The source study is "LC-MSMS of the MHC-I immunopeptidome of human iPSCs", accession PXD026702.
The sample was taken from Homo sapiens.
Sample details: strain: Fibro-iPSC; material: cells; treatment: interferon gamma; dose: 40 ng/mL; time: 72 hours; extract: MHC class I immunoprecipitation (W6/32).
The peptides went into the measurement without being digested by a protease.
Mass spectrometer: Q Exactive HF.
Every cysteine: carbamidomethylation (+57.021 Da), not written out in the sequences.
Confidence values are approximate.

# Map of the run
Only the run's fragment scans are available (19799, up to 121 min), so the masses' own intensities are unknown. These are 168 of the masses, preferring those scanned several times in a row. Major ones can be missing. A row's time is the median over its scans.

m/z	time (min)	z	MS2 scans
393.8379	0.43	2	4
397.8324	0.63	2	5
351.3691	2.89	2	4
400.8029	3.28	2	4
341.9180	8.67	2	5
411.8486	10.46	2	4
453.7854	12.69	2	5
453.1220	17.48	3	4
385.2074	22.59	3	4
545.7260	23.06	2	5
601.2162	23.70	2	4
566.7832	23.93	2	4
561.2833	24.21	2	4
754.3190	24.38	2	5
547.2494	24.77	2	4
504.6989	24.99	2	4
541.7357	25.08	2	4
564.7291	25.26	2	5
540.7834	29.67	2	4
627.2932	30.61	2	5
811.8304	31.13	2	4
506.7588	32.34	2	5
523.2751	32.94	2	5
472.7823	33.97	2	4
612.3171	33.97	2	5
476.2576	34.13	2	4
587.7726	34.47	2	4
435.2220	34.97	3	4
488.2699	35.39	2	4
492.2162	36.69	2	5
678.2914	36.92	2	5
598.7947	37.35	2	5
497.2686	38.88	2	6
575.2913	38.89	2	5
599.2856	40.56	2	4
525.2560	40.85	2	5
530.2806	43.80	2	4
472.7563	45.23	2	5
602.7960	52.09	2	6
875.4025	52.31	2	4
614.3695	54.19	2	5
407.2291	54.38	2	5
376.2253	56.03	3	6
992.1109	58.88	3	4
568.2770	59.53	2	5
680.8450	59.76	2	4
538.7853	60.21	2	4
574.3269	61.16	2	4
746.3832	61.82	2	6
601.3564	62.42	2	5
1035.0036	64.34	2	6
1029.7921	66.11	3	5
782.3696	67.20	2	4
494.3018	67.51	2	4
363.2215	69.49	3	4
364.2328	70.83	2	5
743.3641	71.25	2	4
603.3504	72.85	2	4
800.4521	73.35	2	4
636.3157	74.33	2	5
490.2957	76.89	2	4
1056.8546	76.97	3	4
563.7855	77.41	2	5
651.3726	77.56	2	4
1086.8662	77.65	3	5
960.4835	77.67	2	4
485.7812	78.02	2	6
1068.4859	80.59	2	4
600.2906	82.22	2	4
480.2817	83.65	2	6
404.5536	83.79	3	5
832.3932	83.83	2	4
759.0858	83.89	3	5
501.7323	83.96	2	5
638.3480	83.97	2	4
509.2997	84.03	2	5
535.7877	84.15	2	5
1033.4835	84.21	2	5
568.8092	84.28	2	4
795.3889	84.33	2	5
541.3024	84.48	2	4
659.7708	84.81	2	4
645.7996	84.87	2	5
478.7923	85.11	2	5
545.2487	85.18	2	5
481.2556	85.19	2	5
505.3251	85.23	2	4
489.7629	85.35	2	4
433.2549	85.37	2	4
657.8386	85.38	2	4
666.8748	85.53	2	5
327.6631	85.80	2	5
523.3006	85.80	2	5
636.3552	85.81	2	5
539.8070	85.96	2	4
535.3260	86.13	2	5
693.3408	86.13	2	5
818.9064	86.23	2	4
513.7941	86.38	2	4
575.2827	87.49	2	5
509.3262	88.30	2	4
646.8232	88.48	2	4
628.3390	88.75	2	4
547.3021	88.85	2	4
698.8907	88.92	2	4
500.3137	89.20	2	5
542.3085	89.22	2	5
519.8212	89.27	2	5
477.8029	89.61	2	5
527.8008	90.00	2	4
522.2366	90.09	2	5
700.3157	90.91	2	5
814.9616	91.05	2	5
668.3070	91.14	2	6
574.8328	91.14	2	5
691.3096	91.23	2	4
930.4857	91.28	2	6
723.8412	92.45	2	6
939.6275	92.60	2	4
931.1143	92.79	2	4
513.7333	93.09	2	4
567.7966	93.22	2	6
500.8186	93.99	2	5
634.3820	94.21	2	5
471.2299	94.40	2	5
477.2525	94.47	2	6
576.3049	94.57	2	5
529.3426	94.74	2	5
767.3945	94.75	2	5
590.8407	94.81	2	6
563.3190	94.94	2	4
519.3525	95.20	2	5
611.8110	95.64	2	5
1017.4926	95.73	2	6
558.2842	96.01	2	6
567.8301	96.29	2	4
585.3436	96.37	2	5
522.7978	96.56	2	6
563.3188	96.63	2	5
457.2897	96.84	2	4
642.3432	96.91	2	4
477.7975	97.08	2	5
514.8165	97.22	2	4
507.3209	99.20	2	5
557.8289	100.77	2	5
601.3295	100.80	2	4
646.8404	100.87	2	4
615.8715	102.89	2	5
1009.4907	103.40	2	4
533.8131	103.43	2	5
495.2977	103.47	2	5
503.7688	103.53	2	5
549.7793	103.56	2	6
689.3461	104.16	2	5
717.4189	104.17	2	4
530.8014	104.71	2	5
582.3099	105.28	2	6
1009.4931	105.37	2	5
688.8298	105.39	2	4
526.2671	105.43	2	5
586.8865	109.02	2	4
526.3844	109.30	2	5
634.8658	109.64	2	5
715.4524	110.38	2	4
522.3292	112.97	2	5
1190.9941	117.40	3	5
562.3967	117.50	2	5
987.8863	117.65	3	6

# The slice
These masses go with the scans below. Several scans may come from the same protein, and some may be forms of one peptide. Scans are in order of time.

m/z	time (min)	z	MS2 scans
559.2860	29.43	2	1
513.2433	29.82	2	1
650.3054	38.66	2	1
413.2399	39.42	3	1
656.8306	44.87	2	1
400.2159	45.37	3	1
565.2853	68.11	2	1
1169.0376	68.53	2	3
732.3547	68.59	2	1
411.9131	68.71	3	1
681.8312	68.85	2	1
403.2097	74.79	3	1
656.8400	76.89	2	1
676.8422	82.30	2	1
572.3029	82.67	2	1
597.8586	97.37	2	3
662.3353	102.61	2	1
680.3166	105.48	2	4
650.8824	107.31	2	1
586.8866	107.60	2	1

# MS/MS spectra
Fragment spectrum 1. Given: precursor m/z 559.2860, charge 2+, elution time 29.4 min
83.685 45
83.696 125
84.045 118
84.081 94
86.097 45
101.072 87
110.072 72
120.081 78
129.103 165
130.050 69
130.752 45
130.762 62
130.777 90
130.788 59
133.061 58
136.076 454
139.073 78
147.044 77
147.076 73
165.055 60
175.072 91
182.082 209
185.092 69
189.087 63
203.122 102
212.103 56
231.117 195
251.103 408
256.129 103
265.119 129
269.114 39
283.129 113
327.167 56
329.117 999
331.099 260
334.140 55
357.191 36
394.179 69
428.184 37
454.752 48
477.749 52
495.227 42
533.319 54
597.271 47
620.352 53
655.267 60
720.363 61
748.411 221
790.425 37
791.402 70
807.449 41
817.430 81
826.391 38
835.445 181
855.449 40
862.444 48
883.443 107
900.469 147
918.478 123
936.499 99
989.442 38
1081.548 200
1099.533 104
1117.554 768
Top candidate: RKTFSQSTY
Est. probability: 0.99
From: Zinc finger protein 184 (ZNF184, Q99676)
Assignments:
84.045,imm(Q-NH3)
84.081,imm(K-NH3)
101.072,imm(Q)
120.081,imm(F)
136.076,imm(Y)
182.082,y1
265.119,y2-H2O
283.129,y2
533.319,b4
620.352,b5
748.411,b6
807.449,a7
817.430,b7-H2O
835.445,b7
918.478,b8-H2O
936.499,b8

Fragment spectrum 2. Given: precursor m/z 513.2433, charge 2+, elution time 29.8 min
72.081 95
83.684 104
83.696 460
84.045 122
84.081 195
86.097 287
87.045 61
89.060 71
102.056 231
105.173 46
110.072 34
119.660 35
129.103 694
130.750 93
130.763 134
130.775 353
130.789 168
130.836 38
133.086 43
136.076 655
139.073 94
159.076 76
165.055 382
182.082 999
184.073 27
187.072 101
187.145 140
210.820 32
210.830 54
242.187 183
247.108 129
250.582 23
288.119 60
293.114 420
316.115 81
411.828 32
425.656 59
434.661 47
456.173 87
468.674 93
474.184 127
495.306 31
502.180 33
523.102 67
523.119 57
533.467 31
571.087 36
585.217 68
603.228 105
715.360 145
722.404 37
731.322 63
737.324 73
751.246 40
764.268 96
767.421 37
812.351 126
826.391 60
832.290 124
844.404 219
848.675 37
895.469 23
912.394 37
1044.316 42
Top candidate: LKEDQTEY
Est. probability: 0.55
Other possibilities: LKTGEGEEY (prob. 0.10)
Assignments under the best match:
84.045,imm(E-H2O)
84.081,imm(K-NH3)
86.097,imm(L/I)
102.056,imm(E)
136.076,imm(Y)
182.082,y1
242.187,b2
293.114,y2-H2O
474.184,int. EDQT
715.360,b6
826.391,b7-H2O
844.404,b7
912.394,y7

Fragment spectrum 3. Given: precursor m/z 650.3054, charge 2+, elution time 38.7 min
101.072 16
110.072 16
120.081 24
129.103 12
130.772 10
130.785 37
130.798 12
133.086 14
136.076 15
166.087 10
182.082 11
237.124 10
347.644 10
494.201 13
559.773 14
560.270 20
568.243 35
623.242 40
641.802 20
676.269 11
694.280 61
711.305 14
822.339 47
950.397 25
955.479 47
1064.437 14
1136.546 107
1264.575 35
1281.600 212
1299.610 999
Top candidate: TKTFQAEPCAF
Est. probability: 0.90
From: Fibrous sheath-interacting protein 2 (FSIP2, Q5CZC0)
Assignments:
101.072,imm(Q)
120.081,imm(F)
166.087,y1
237.124,y2
494.201,y4
623.242,y5
676.269,y6-H2O
694.280,y6
822.339,y7

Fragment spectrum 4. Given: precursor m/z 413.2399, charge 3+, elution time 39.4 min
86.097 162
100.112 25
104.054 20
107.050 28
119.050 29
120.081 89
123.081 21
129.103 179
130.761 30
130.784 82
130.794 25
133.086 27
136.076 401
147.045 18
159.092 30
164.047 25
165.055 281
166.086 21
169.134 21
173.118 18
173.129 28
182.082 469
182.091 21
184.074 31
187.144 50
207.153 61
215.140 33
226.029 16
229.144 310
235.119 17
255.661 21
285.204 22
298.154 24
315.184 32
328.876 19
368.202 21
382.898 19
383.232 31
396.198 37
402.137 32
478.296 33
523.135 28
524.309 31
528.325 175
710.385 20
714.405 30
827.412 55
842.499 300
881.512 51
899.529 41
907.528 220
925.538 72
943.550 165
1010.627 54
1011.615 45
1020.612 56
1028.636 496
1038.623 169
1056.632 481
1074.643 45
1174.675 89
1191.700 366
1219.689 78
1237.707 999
Top candidate: RKKDWKTLY
Est. probability: 0.99
From: Uridine-cytidine kinase-like 1 (UCKL1, Q9NWZ5)
Assignments:
86.097,imm(L/I)
136.076,imm(Y)
159.092,imm(W)
182.082,y1
207.153,b3++
255.661,b4-H2O++
285.204,b2
524.309,y4
528.325,b4
710.385,y5
714.405,b5
842.499,b6
925.538,b7-H2O
943.550,b7
1028.636,a8
1038.623,b8-H2O
1056.632,b8
1237.707,precursor

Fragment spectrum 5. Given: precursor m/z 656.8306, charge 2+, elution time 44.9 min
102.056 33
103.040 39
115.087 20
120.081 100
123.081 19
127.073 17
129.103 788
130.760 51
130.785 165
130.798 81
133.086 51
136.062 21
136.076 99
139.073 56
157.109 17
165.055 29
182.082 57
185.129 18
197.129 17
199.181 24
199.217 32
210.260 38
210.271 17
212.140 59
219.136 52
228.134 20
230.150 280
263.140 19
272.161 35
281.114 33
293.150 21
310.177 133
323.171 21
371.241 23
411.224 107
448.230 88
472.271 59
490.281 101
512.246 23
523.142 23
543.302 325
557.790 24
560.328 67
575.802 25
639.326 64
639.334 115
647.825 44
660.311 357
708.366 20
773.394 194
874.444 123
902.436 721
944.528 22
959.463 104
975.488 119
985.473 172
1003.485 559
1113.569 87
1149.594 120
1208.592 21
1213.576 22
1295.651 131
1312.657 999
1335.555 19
Top candidate: RQYPDLETKY
Est. probability: 0.99
From: Zinc finger protein 82 homolog (ZFP82, Q8N141)
Assignments:
102.056,imm(E)
136.076,imm(Y)
182.082,y1
293.150,y2-NH3
310.177,y2
411.224,y3
448.230,b3
647.825,precursor-H2O++
660.311,b5
773.394,b6
874.444,a7
902.436,b7
975.488,a8
985.473,b8-H2O
1003.485,b8
1113.569,b9-H2O
1312.657,precursor

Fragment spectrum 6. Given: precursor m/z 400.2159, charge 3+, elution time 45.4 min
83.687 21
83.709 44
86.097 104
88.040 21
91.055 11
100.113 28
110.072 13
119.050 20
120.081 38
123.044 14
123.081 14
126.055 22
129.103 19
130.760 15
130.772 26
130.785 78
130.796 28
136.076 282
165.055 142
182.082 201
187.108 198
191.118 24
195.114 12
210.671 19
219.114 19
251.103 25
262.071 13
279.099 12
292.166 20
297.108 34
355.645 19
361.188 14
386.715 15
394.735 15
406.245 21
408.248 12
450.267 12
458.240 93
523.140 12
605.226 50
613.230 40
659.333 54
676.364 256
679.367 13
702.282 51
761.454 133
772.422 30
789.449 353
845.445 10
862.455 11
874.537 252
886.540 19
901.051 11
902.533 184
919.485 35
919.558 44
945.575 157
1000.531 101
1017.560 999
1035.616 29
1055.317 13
Top candidate: RHRPELIDY
Est. probability: 0.99
From: Alpha-actinin-1 (ACTN1, P12814)
Assignments:
86.097,imm(L/I)
88.040,imm(D)
110.072,imm(H)
136.076,imm(Y)
182.082,y1
279.099,y2-H2O
297.108,y2
386.715,b6-NH3++
450.267,b3
659.333,b5-NH3
676.364,b5
761.454,a6
772.422,b6-NH3
789.449,b6
874.537,a7
902.533,b7
1000.531,b8-NH3
1017.560,b8

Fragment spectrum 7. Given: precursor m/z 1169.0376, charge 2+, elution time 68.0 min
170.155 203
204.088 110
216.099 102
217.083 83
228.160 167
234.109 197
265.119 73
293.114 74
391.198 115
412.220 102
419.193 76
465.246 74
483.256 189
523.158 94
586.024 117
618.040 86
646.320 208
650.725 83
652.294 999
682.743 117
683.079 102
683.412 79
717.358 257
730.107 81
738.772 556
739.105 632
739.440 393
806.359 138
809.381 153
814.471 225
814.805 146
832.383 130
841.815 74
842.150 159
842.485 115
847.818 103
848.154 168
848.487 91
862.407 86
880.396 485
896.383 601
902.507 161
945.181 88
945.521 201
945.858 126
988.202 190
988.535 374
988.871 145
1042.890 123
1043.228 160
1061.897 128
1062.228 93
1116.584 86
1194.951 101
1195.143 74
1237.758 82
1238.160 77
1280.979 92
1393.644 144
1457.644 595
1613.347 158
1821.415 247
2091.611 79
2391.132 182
Top candidate: YAYPATAAAPMIGYPM[Oxidation]PTGYSQ
Est. probability: 0.40
Other possibilities: YAYPATAAAPM[Oxidation]IGYPMPTGYSQ (prob. 0.20)
From: Probable ATP-dependent RNA helicase DDX5 (DDX5, P17844), if the peptide is right
Assignments under the best match:
216.099,y2-H2O
217.083,y2-NH3
234.109,y2
412.220,int. PATAA
419.193,int. PTGY
483.256,int. PATAAA
652.294,y6
809.381,b8
832.383,y8-CH4SO
862.407,b9-H2O
896.383,y8
1393.644,y13-CH4SO
1457.644,y13

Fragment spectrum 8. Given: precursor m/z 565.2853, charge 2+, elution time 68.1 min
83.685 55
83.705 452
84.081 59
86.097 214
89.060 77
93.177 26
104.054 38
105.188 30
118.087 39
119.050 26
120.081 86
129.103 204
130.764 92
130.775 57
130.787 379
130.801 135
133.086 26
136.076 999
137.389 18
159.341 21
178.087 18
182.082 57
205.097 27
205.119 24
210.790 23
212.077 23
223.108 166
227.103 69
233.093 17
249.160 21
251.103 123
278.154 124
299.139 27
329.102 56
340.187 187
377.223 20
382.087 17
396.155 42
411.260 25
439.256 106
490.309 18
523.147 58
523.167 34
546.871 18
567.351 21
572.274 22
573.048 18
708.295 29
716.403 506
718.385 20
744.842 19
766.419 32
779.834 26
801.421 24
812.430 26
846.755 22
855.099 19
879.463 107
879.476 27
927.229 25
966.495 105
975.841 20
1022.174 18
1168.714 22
Top candidate: YSYPELVKM
Est. probability: 0.99
From: Uncharacterized protein C5orf34 (C5orf34, Q96MH7)
Assignments:
84.081,imm(K-NH3)
86.097,imm(L/I)
104.054,imm(M)
136.076,imm(Y)
223.108,a2
227.103,int. PE
233.093,b2-H2O
251.103,b2
278.154,y2
340.187,int. PEL
377.223,y3
396.155,b3-H2O
439.256,int. PELV
490.309,y4
567.351,int. PELVK
716.403,y6
879.463,y7
966.495,y8

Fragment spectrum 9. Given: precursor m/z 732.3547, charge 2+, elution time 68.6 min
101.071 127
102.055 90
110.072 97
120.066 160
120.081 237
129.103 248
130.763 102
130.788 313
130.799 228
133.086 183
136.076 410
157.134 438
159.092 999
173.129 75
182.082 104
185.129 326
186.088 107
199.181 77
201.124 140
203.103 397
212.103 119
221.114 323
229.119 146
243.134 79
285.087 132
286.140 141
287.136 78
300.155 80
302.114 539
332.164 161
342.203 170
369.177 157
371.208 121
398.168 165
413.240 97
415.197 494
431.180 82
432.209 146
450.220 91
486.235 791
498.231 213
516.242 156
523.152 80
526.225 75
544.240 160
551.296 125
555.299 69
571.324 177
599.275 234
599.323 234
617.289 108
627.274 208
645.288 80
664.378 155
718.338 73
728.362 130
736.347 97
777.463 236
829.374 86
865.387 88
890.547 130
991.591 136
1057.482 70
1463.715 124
Top candidate: ALWDIETGQQTTT
Est. probability: 0.99
From: Guanine nucleotide-binding protein G(I)/G(S)/G(T) subunit beta-1 (GNB1, P62873)
Assignments:
101.071,imm(Q)
102.055,y1-H2O
120.066,y1
157.134,a2
159.092,imm(W)
185.129,b2
203.103,y2-H2O
221.114,y2
287.136,int. TGQ
371.208,b3
415.197,int. LWD
432.209,y4-H2O
450.220,y4
486.235,b4
544.240,int. WDIE
571.324,a5
599.323,b5
617.289,y6-H2O
718.338,y7-H2O
728.362,b6
736.347,y7
865.387,y8

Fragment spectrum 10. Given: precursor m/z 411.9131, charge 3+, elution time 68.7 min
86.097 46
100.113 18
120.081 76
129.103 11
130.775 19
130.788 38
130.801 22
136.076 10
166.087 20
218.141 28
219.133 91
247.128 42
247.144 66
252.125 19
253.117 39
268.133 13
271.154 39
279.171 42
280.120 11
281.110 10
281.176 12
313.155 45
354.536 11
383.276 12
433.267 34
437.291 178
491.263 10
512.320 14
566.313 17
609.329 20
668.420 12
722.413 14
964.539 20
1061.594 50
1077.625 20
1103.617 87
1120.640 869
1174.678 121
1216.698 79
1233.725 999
Top candidate: no peptide assigned

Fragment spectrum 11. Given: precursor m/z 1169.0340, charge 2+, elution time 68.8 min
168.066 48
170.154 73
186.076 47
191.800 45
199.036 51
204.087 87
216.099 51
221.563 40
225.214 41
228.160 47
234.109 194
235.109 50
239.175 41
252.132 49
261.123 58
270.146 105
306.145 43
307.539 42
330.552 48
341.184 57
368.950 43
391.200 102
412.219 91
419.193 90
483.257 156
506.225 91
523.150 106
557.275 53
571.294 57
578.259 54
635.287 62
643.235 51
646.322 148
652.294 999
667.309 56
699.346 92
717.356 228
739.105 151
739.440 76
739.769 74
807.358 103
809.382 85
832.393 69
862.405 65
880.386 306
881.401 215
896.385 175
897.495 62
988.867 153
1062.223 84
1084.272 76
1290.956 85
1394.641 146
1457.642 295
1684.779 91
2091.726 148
Top candidate: YAYPATAAAPM[Oxidation]IGYPMPTGYSQ
Est. probability: 0.55
Other possibilities: YAYPATAAAPMIGYPM[Oxidation]PTGYSQ (prob. 0.35)
From: Probable ATP-dependent RNA helicase DDX5 (DDX5, P17844)
Assignments under the best match:
216.099,y2-H2O
234.109,y2
235.109,b2
252.132,int. PAT-H2O
270.146,int. PAT
341.184,int. PATA
412.219,int. PATAA
419.193,int. PTGY
483.257,int. PATAAA
506.225,int. PTGYS
652.294,y6
667.309,b6
809.382,b8
862.405,b9-H2O
880.386,y8
1457.642,y13

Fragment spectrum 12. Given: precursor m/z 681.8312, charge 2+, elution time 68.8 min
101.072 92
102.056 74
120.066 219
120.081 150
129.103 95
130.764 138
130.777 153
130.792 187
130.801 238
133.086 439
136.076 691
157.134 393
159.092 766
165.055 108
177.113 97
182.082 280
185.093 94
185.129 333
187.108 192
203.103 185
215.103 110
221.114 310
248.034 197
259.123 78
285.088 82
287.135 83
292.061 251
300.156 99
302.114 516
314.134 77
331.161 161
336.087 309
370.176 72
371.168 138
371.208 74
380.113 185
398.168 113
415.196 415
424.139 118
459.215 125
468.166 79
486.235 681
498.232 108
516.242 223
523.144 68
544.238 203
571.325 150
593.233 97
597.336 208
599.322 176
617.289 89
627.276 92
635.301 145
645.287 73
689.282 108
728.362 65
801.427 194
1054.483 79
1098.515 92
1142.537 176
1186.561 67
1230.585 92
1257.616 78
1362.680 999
Relative to scan 9, the neutral mass is about 101.05 Da lighter. Shared peaks include scan 9's b2, b3, b4, b5, b6, y1 and y2. Shifted by that mass: that scan's y7 to 635.301 (y6 here).
Top candidate: ALWDIETGQQTT
Est. probability: 0.99
From: Guanine nucleotide-binding protein G(I)/G(S)/G(T) subunit beta-1 (GNB1, P62873)
Assignments:
101.072,imm(Q)
102.056,y1-H2O
120.066,y1
157.134,a2
159.092,imm(W)
185.129,b2
203.103,y2-H2O
221.114,y2
287.135,int. TGQ
331.161,y3-H2O
371.208,b3
415.196,int. LWD
486.235,b4
516.242,y5-H2O
544.238,int. WDIE
571.325,a5
599.322,b5
617.289,y6-H2O
635.301,y6
728.362,b6

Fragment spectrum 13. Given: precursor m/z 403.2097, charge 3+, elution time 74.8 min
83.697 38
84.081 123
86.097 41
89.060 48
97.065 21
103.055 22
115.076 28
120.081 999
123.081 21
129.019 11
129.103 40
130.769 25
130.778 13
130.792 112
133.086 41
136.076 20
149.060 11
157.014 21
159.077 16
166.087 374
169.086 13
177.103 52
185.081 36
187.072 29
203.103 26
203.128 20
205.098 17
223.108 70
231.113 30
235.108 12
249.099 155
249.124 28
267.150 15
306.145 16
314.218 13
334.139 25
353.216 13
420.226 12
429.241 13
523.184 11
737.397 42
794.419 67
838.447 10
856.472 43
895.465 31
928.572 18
Top candidate: KKFFGEFTGF
Est. probability: 0.90
From: 116 kDa U5 small nuclear ribonucleoprotein component (EFTUD2, Q15029)
Assignments:
84.081,imm(K-NH3)
120.081,imm(F)
129.103,b2++
159.077,int. TG
166.087,y1
187.072,int. GE
205.098,y2-H2O
223.108,y2
231.113,int. FT-H2O
249.124,int. FT
306.145,y3-H2O
334.139,int. FGE
737.397,b6

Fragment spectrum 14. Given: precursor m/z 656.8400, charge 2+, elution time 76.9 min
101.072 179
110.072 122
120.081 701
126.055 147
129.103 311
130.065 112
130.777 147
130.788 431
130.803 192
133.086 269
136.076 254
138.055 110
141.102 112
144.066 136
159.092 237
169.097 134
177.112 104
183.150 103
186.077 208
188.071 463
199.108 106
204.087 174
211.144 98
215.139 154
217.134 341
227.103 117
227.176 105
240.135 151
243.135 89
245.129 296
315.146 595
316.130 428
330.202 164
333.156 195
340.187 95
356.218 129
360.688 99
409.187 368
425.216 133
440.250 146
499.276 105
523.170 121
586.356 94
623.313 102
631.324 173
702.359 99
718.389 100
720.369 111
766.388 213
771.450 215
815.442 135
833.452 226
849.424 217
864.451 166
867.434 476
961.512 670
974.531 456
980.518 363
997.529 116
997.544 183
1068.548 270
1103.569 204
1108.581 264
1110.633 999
Top candidate: FPAAIEHTIQW
Est. probability: 0.98
From: Ubiquitin-like modifier-activating enzyme 6 (UBA6, A0AVT1)
Assignments:
101.072,imm(Q)
110.072,imm(H)
120.081,imm(F)
159.092,imm(W)
217.134,a2
240.135,int. PAA
245.129,b2
315.146,y2-H2O
316.130,y2-NH3
333.156,y2
425.216,b8-H2O++
766.388,b7
849.424,b8-H2O
867.434,b8
980.518,b9
1068.548,y9
1108.581,b10

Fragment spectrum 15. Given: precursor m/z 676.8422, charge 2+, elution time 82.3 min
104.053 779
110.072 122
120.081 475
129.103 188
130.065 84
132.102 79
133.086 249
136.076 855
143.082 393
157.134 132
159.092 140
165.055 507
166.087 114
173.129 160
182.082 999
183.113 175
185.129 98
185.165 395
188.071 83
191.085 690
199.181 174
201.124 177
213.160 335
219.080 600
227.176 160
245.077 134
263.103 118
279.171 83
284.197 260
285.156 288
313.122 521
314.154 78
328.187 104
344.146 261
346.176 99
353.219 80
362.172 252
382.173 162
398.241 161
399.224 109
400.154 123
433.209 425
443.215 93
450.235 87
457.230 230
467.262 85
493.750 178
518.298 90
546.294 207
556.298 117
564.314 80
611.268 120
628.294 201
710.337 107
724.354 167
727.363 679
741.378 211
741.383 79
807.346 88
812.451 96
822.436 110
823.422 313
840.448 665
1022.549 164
Top candidate: IVDEVNGLISMY
Est. probability: 0.99
From: 116 kDa U5 small nuclear ribonucleoprotein component (EFTUD2, Q15029)
Assignments:
104.053,imm(M)
136.076,imm(Y)
173.129,int. IS-CO
182.082,y1
183.113,int. IS-H2O
185.165,a2
191.085,int. SM-CO
199.181,int. LI-CO
201.124,int. IS
213.160,b2
219.080,int. SM
227.176,int. LI
245.077,int. DE
284.197,int. GLI
285.156,int. NGL
313.122,y2
328.187,b3
344.146,int. VDE
398.241,int. NGLI
400.154,y3
443.215,int. VDEV
457.230,b4
556.298,b5
710.337,b7-NH3
727.363,b7
812.451,a8
822.436,b8-H2O
823.422,b8-NH3
840.448,b8
1022.549,b10-H2O

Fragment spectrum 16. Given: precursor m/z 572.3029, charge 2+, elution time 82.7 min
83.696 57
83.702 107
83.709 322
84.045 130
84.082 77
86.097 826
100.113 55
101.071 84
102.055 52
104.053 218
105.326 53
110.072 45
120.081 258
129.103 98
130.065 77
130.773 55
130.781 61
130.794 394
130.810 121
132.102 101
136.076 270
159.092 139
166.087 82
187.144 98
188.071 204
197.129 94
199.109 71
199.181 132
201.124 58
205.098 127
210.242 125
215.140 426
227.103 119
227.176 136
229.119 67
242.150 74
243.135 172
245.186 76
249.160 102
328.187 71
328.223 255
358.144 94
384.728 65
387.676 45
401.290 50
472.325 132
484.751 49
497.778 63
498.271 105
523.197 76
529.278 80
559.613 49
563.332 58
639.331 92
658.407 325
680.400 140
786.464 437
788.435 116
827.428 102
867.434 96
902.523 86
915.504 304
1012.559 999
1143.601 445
Top candidate: MPEQWARLL
Est. probability: 0.99
From: Serine/threonine-protein kinase PAK 1 (PAK1, Q13153) (or a close relative)
Assignments:
84.045,imm(E-H2O)
86.097,imm(L/I)
101.071,imm(Q)
102.055,imm(E)
104.053,imm(M)
132.102,y1
159.092,imm(W)
227.176,y2-H2O
245.186,y2
358.144,b3
401.290,y3
472.325,y4
497.778,y8-H2O++
498.271,y8-NH3++
658.407,y5
786.464,y6
915.504,y7
1012.559,y8
1143.601,precursor

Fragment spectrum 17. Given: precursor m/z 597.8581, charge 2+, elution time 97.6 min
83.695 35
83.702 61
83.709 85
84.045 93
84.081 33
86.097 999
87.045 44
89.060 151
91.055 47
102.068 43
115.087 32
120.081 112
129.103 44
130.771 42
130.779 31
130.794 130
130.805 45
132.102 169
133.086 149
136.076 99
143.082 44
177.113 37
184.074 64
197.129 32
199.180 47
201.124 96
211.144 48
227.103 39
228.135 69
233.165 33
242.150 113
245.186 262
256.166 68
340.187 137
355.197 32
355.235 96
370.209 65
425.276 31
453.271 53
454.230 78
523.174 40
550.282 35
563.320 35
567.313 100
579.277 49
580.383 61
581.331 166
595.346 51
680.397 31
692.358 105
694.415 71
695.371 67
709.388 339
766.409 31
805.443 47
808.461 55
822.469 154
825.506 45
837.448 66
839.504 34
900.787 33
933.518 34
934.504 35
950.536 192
Top candidate: AAINPELLQLL
Est. probability: 0.99
From: Kinesin-like protein KIF2C (KIF2C, Q99661)
Assignments:
84.045,imm(E-H2O)
86.097,imm(L/I)
115.087,a2
132.102,y1
143.082,b2
227.103,int. PE
228.135,int. IN
242.150,int. LQ
245.186,y2
256.166,b3
340.187,int. PEL
355.235,y3-H2O
370.209,b4
453.271,int. PELL
454.230,int. INPE
579.277,b6-NH3
581.331,int. PELLQ
692.358,b7-NH3
694.415,int. PELLQL
709.388,b7
805.443,b8-NH3
822.469,b8
825.506,y7
950.536,b9

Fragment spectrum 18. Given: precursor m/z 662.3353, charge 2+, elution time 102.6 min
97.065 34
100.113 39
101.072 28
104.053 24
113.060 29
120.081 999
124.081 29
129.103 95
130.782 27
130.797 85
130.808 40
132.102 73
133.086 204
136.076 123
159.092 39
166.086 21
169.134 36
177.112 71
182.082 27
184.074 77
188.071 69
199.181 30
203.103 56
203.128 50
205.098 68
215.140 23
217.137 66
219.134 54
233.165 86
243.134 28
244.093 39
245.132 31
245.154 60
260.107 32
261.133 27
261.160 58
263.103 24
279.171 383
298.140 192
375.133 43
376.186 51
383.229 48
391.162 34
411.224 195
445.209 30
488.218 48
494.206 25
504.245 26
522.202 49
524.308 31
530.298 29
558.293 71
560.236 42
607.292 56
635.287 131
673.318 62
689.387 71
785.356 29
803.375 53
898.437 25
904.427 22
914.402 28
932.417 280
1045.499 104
Top candidate: IMQDFPAEIFL
Est. probability: 0.99
From: Rotatin (RTTN, Q86VV8)
Assignments:
101.072,imm(Q)
104.053,imm(M)
120.081,imm(F)
132.102,y1
215.140,int. EI-CO
217.137,a2
243.134,int. EI
244.093,int. QD
245.132,b2
260.107,int. MQ
261.160,y2-H2O
263.103,int. DF
279.171,y2
298.140,int. PAE
375.133,int. MQD
391.162,int. QDF
411.224,int. PAEI
445.209,int. FPAE
488.218,b4
522.202,int. MQDF
558.293,int. PAEIF
607.292,a5
635.287,b5
689.387,y6
803.375,b7
904.427,a8
914.402,b8-H2O
932.417,b8
1045.499,b9

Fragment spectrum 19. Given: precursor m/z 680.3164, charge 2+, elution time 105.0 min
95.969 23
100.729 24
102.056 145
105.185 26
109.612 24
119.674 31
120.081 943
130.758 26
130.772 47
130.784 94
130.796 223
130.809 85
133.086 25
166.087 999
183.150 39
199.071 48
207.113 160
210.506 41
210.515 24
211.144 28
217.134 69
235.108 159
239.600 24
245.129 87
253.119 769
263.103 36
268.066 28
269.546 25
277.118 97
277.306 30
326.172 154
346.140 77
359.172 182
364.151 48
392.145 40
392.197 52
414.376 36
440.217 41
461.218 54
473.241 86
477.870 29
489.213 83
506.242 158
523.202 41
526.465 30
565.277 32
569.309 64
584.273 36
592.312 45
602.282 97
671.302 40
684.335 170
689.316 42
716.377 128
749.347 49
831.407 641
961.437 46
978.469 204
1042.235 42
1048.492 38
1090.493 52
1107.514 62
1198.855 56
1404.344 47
Top candidate: FPFNPLDFESF
Est. probability: 0.99
From: Securin (PTTG1, O95997)
Assignments:
102.056,imm(E)
120.081,imm(F)
166.087,y1
183.150,int. PL-CO
211.144,int. PL
217.134,a2
235.108,y2-H2O
245.129,b2
253.119,y2
263.103,int. DF
277.118,int. FE
326.172,int. PLD
359.172,int. PFN
364.151,y3-H2O
392.145,int. DFE
392.197,b3
440.217,int. NPLD
473.241,int. PLDF
489.213,b4-NH3
506.242,b4
569.309,int. PFNPL
602.282,int. PLDFE
684.335,int. PFNPLD
689.316,int. PLDFES
716.377,b6
831.407,b7
961.437,b8-NH3
978.469,b8
1090.493,b9-NH3
1107.514,b9

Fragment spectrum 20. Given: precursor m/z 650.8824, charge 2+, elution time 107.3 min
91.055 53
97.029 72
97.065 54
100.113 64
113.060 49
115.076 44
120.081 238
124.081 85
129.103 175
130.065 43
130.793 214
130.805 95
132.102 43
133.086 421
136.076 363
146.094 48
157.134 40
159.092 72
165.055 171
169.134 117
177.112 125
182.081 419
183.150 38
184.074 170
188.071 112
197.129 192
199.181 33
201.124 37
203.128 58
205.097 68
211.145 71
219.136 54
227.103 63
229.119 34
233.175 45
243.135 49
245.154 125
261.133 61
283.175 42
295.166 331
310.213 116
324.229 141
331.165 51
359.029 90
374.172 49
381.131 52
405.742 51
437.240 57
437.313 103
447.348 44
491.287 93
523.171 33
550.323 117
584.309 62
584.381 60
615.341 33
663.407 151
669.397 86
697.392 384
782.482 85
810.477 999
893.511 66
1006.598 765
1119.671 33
Top candidate: FPEPLIIPVLY
Est. probability: 0.99
From: Bromodomain adjacent to zinc finger domain protein 1A (BAZ1A, Q9NRL2)
Assignments:
120.081,imm(F)
136.076,imm(Y)
169.134,int. PV-CO
182.081,y1
183.150,int. PL-CO
197.129,int. PV
211.145,int. PL
227.103,int. PE
295.166,y2
310.213,int. IPV
324.229,int. PLI
374.172,b3
437.240,int. PEPL
437.313,int. PLII
491.287,y4
550.323,int. PEPLI
584.309,b5
663.407,int. PEPLII
669.397,a6
697.392,b6
782.482,a7
810.477,b7
1006.598,b9

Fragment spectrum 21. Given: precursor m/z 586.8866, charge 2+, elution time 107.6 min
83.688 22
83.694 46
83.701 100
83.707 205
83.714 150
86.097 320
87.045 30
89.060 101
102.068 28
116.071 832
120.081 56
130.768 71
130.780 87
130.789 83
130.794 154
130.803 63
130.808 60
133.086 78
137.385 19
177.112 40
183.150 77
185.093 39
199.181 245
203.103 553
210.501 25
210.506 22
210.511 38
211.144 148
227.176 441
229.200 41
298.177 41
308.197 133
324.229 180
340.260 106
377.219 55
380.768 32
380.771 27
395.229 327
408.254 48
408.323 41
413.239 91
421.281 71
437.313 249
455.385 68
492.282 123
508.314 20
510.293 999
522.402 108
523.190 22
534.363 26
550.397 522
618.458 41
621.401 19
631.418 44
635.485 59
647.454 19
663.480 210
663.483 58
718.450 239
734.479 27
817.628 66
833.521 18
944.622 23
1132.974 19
Top candidate: LLLPLLPPLSP
Est. probability: 0.99
From: Insulin-like growth factor-binding protein-like 1 (IGFBPL1, Q8WX77)
Assignments:
86.097,imm(L/I)
116.071,y1
183.150,int. LP-CO
185.093,y2-H2O
199.181,a2
203.103,y2
211.144,int. LP
227.176,b2
298.177,y3-H2O
308.197,int. LPP
324.229,int. LLP
340.260,b3
395.229,y4-H2O
413.239,y4
421.281,int. PLLP
437.313,b4
492.282,y5-H2O
510.293,y5
522.402,a5
550.397,b5
631.418,int. PLLPPL
635.485,a6
663.480,b6
718.450,y7-H2O
833.521,y8

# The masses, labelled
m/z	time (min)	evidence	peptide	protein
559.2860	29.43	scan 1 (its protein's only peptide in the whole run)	RKTFSQSTY	ZNF184 (rests on one peptide)
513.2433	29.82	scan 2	LKEDQTEY (uncertain)	-
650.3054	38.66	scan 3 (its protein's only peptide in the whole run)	TKTFQAEPCAF	FSIP2 (rests on one peptide)
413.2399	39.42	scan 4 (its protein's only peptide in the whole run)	RKKDWKTLY	UCKL1 (rests on one peptide)
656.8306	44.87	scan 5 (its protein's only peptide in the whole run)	RQYPDLETKY	ZFP82 (rests on one peptide)
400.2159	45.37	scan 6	RHRPELIDY	ACTN1
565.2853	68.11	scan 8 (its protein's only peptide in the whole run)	YSYPELVKM	C5orf34 (rests on one peptide)
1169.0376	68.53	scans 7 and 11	YAYPATAAAPM[Oxidation]IGYPMPTGYSQ (site uncertain)	DDX5
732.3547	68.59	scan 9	ALWDIETGQQTTT	GNB1
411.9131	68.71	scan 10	not assigned	-
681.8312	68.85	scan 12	ALWDIETGQQTT	GNB1
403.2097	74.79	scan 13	KKFFGEFTGF	EFTUD2
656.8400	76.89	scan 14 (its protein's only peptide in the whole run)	FPAAIEHTIQW	UBA6 (rests on one peptide)
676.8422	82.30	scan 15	IVDEVNGLISMY	EFTUD2
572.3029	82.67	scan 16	MPEQWARLL	PAK1 (or a close relative)
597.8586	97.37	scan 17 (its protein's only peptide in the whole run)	AAINPELLQLL	KIF2C (rests on one peptide)
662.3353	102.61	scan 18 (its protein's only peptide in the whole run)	IMQDFPAEIFL	RTTN (rests on one peptide)
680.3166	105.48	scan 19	FPFNPLDFESF	PTTG1
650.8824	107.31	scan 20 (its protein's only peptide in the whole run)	FPEPLIIPVLY	BAZ1A (rests on one peptide)
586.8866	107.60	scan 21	LLLPLLPPLSP	IGFBPL1

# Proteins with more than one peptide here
- Scans 9 and 12: 2 peptides of Guanine nucleotide-binding protein G(I)/G(S)/G(T) subunit beta-1 (GNB1, P62873). These scans cover residues 167-179 of its 340 residues.
- Scans 13 and 15: 2 peptides of 116 kDa U5 small nuclear ribonucleoprotein component (EFTUD2, Q15029). These scans cover residues 281-292 and 421-430 of its 972 residues.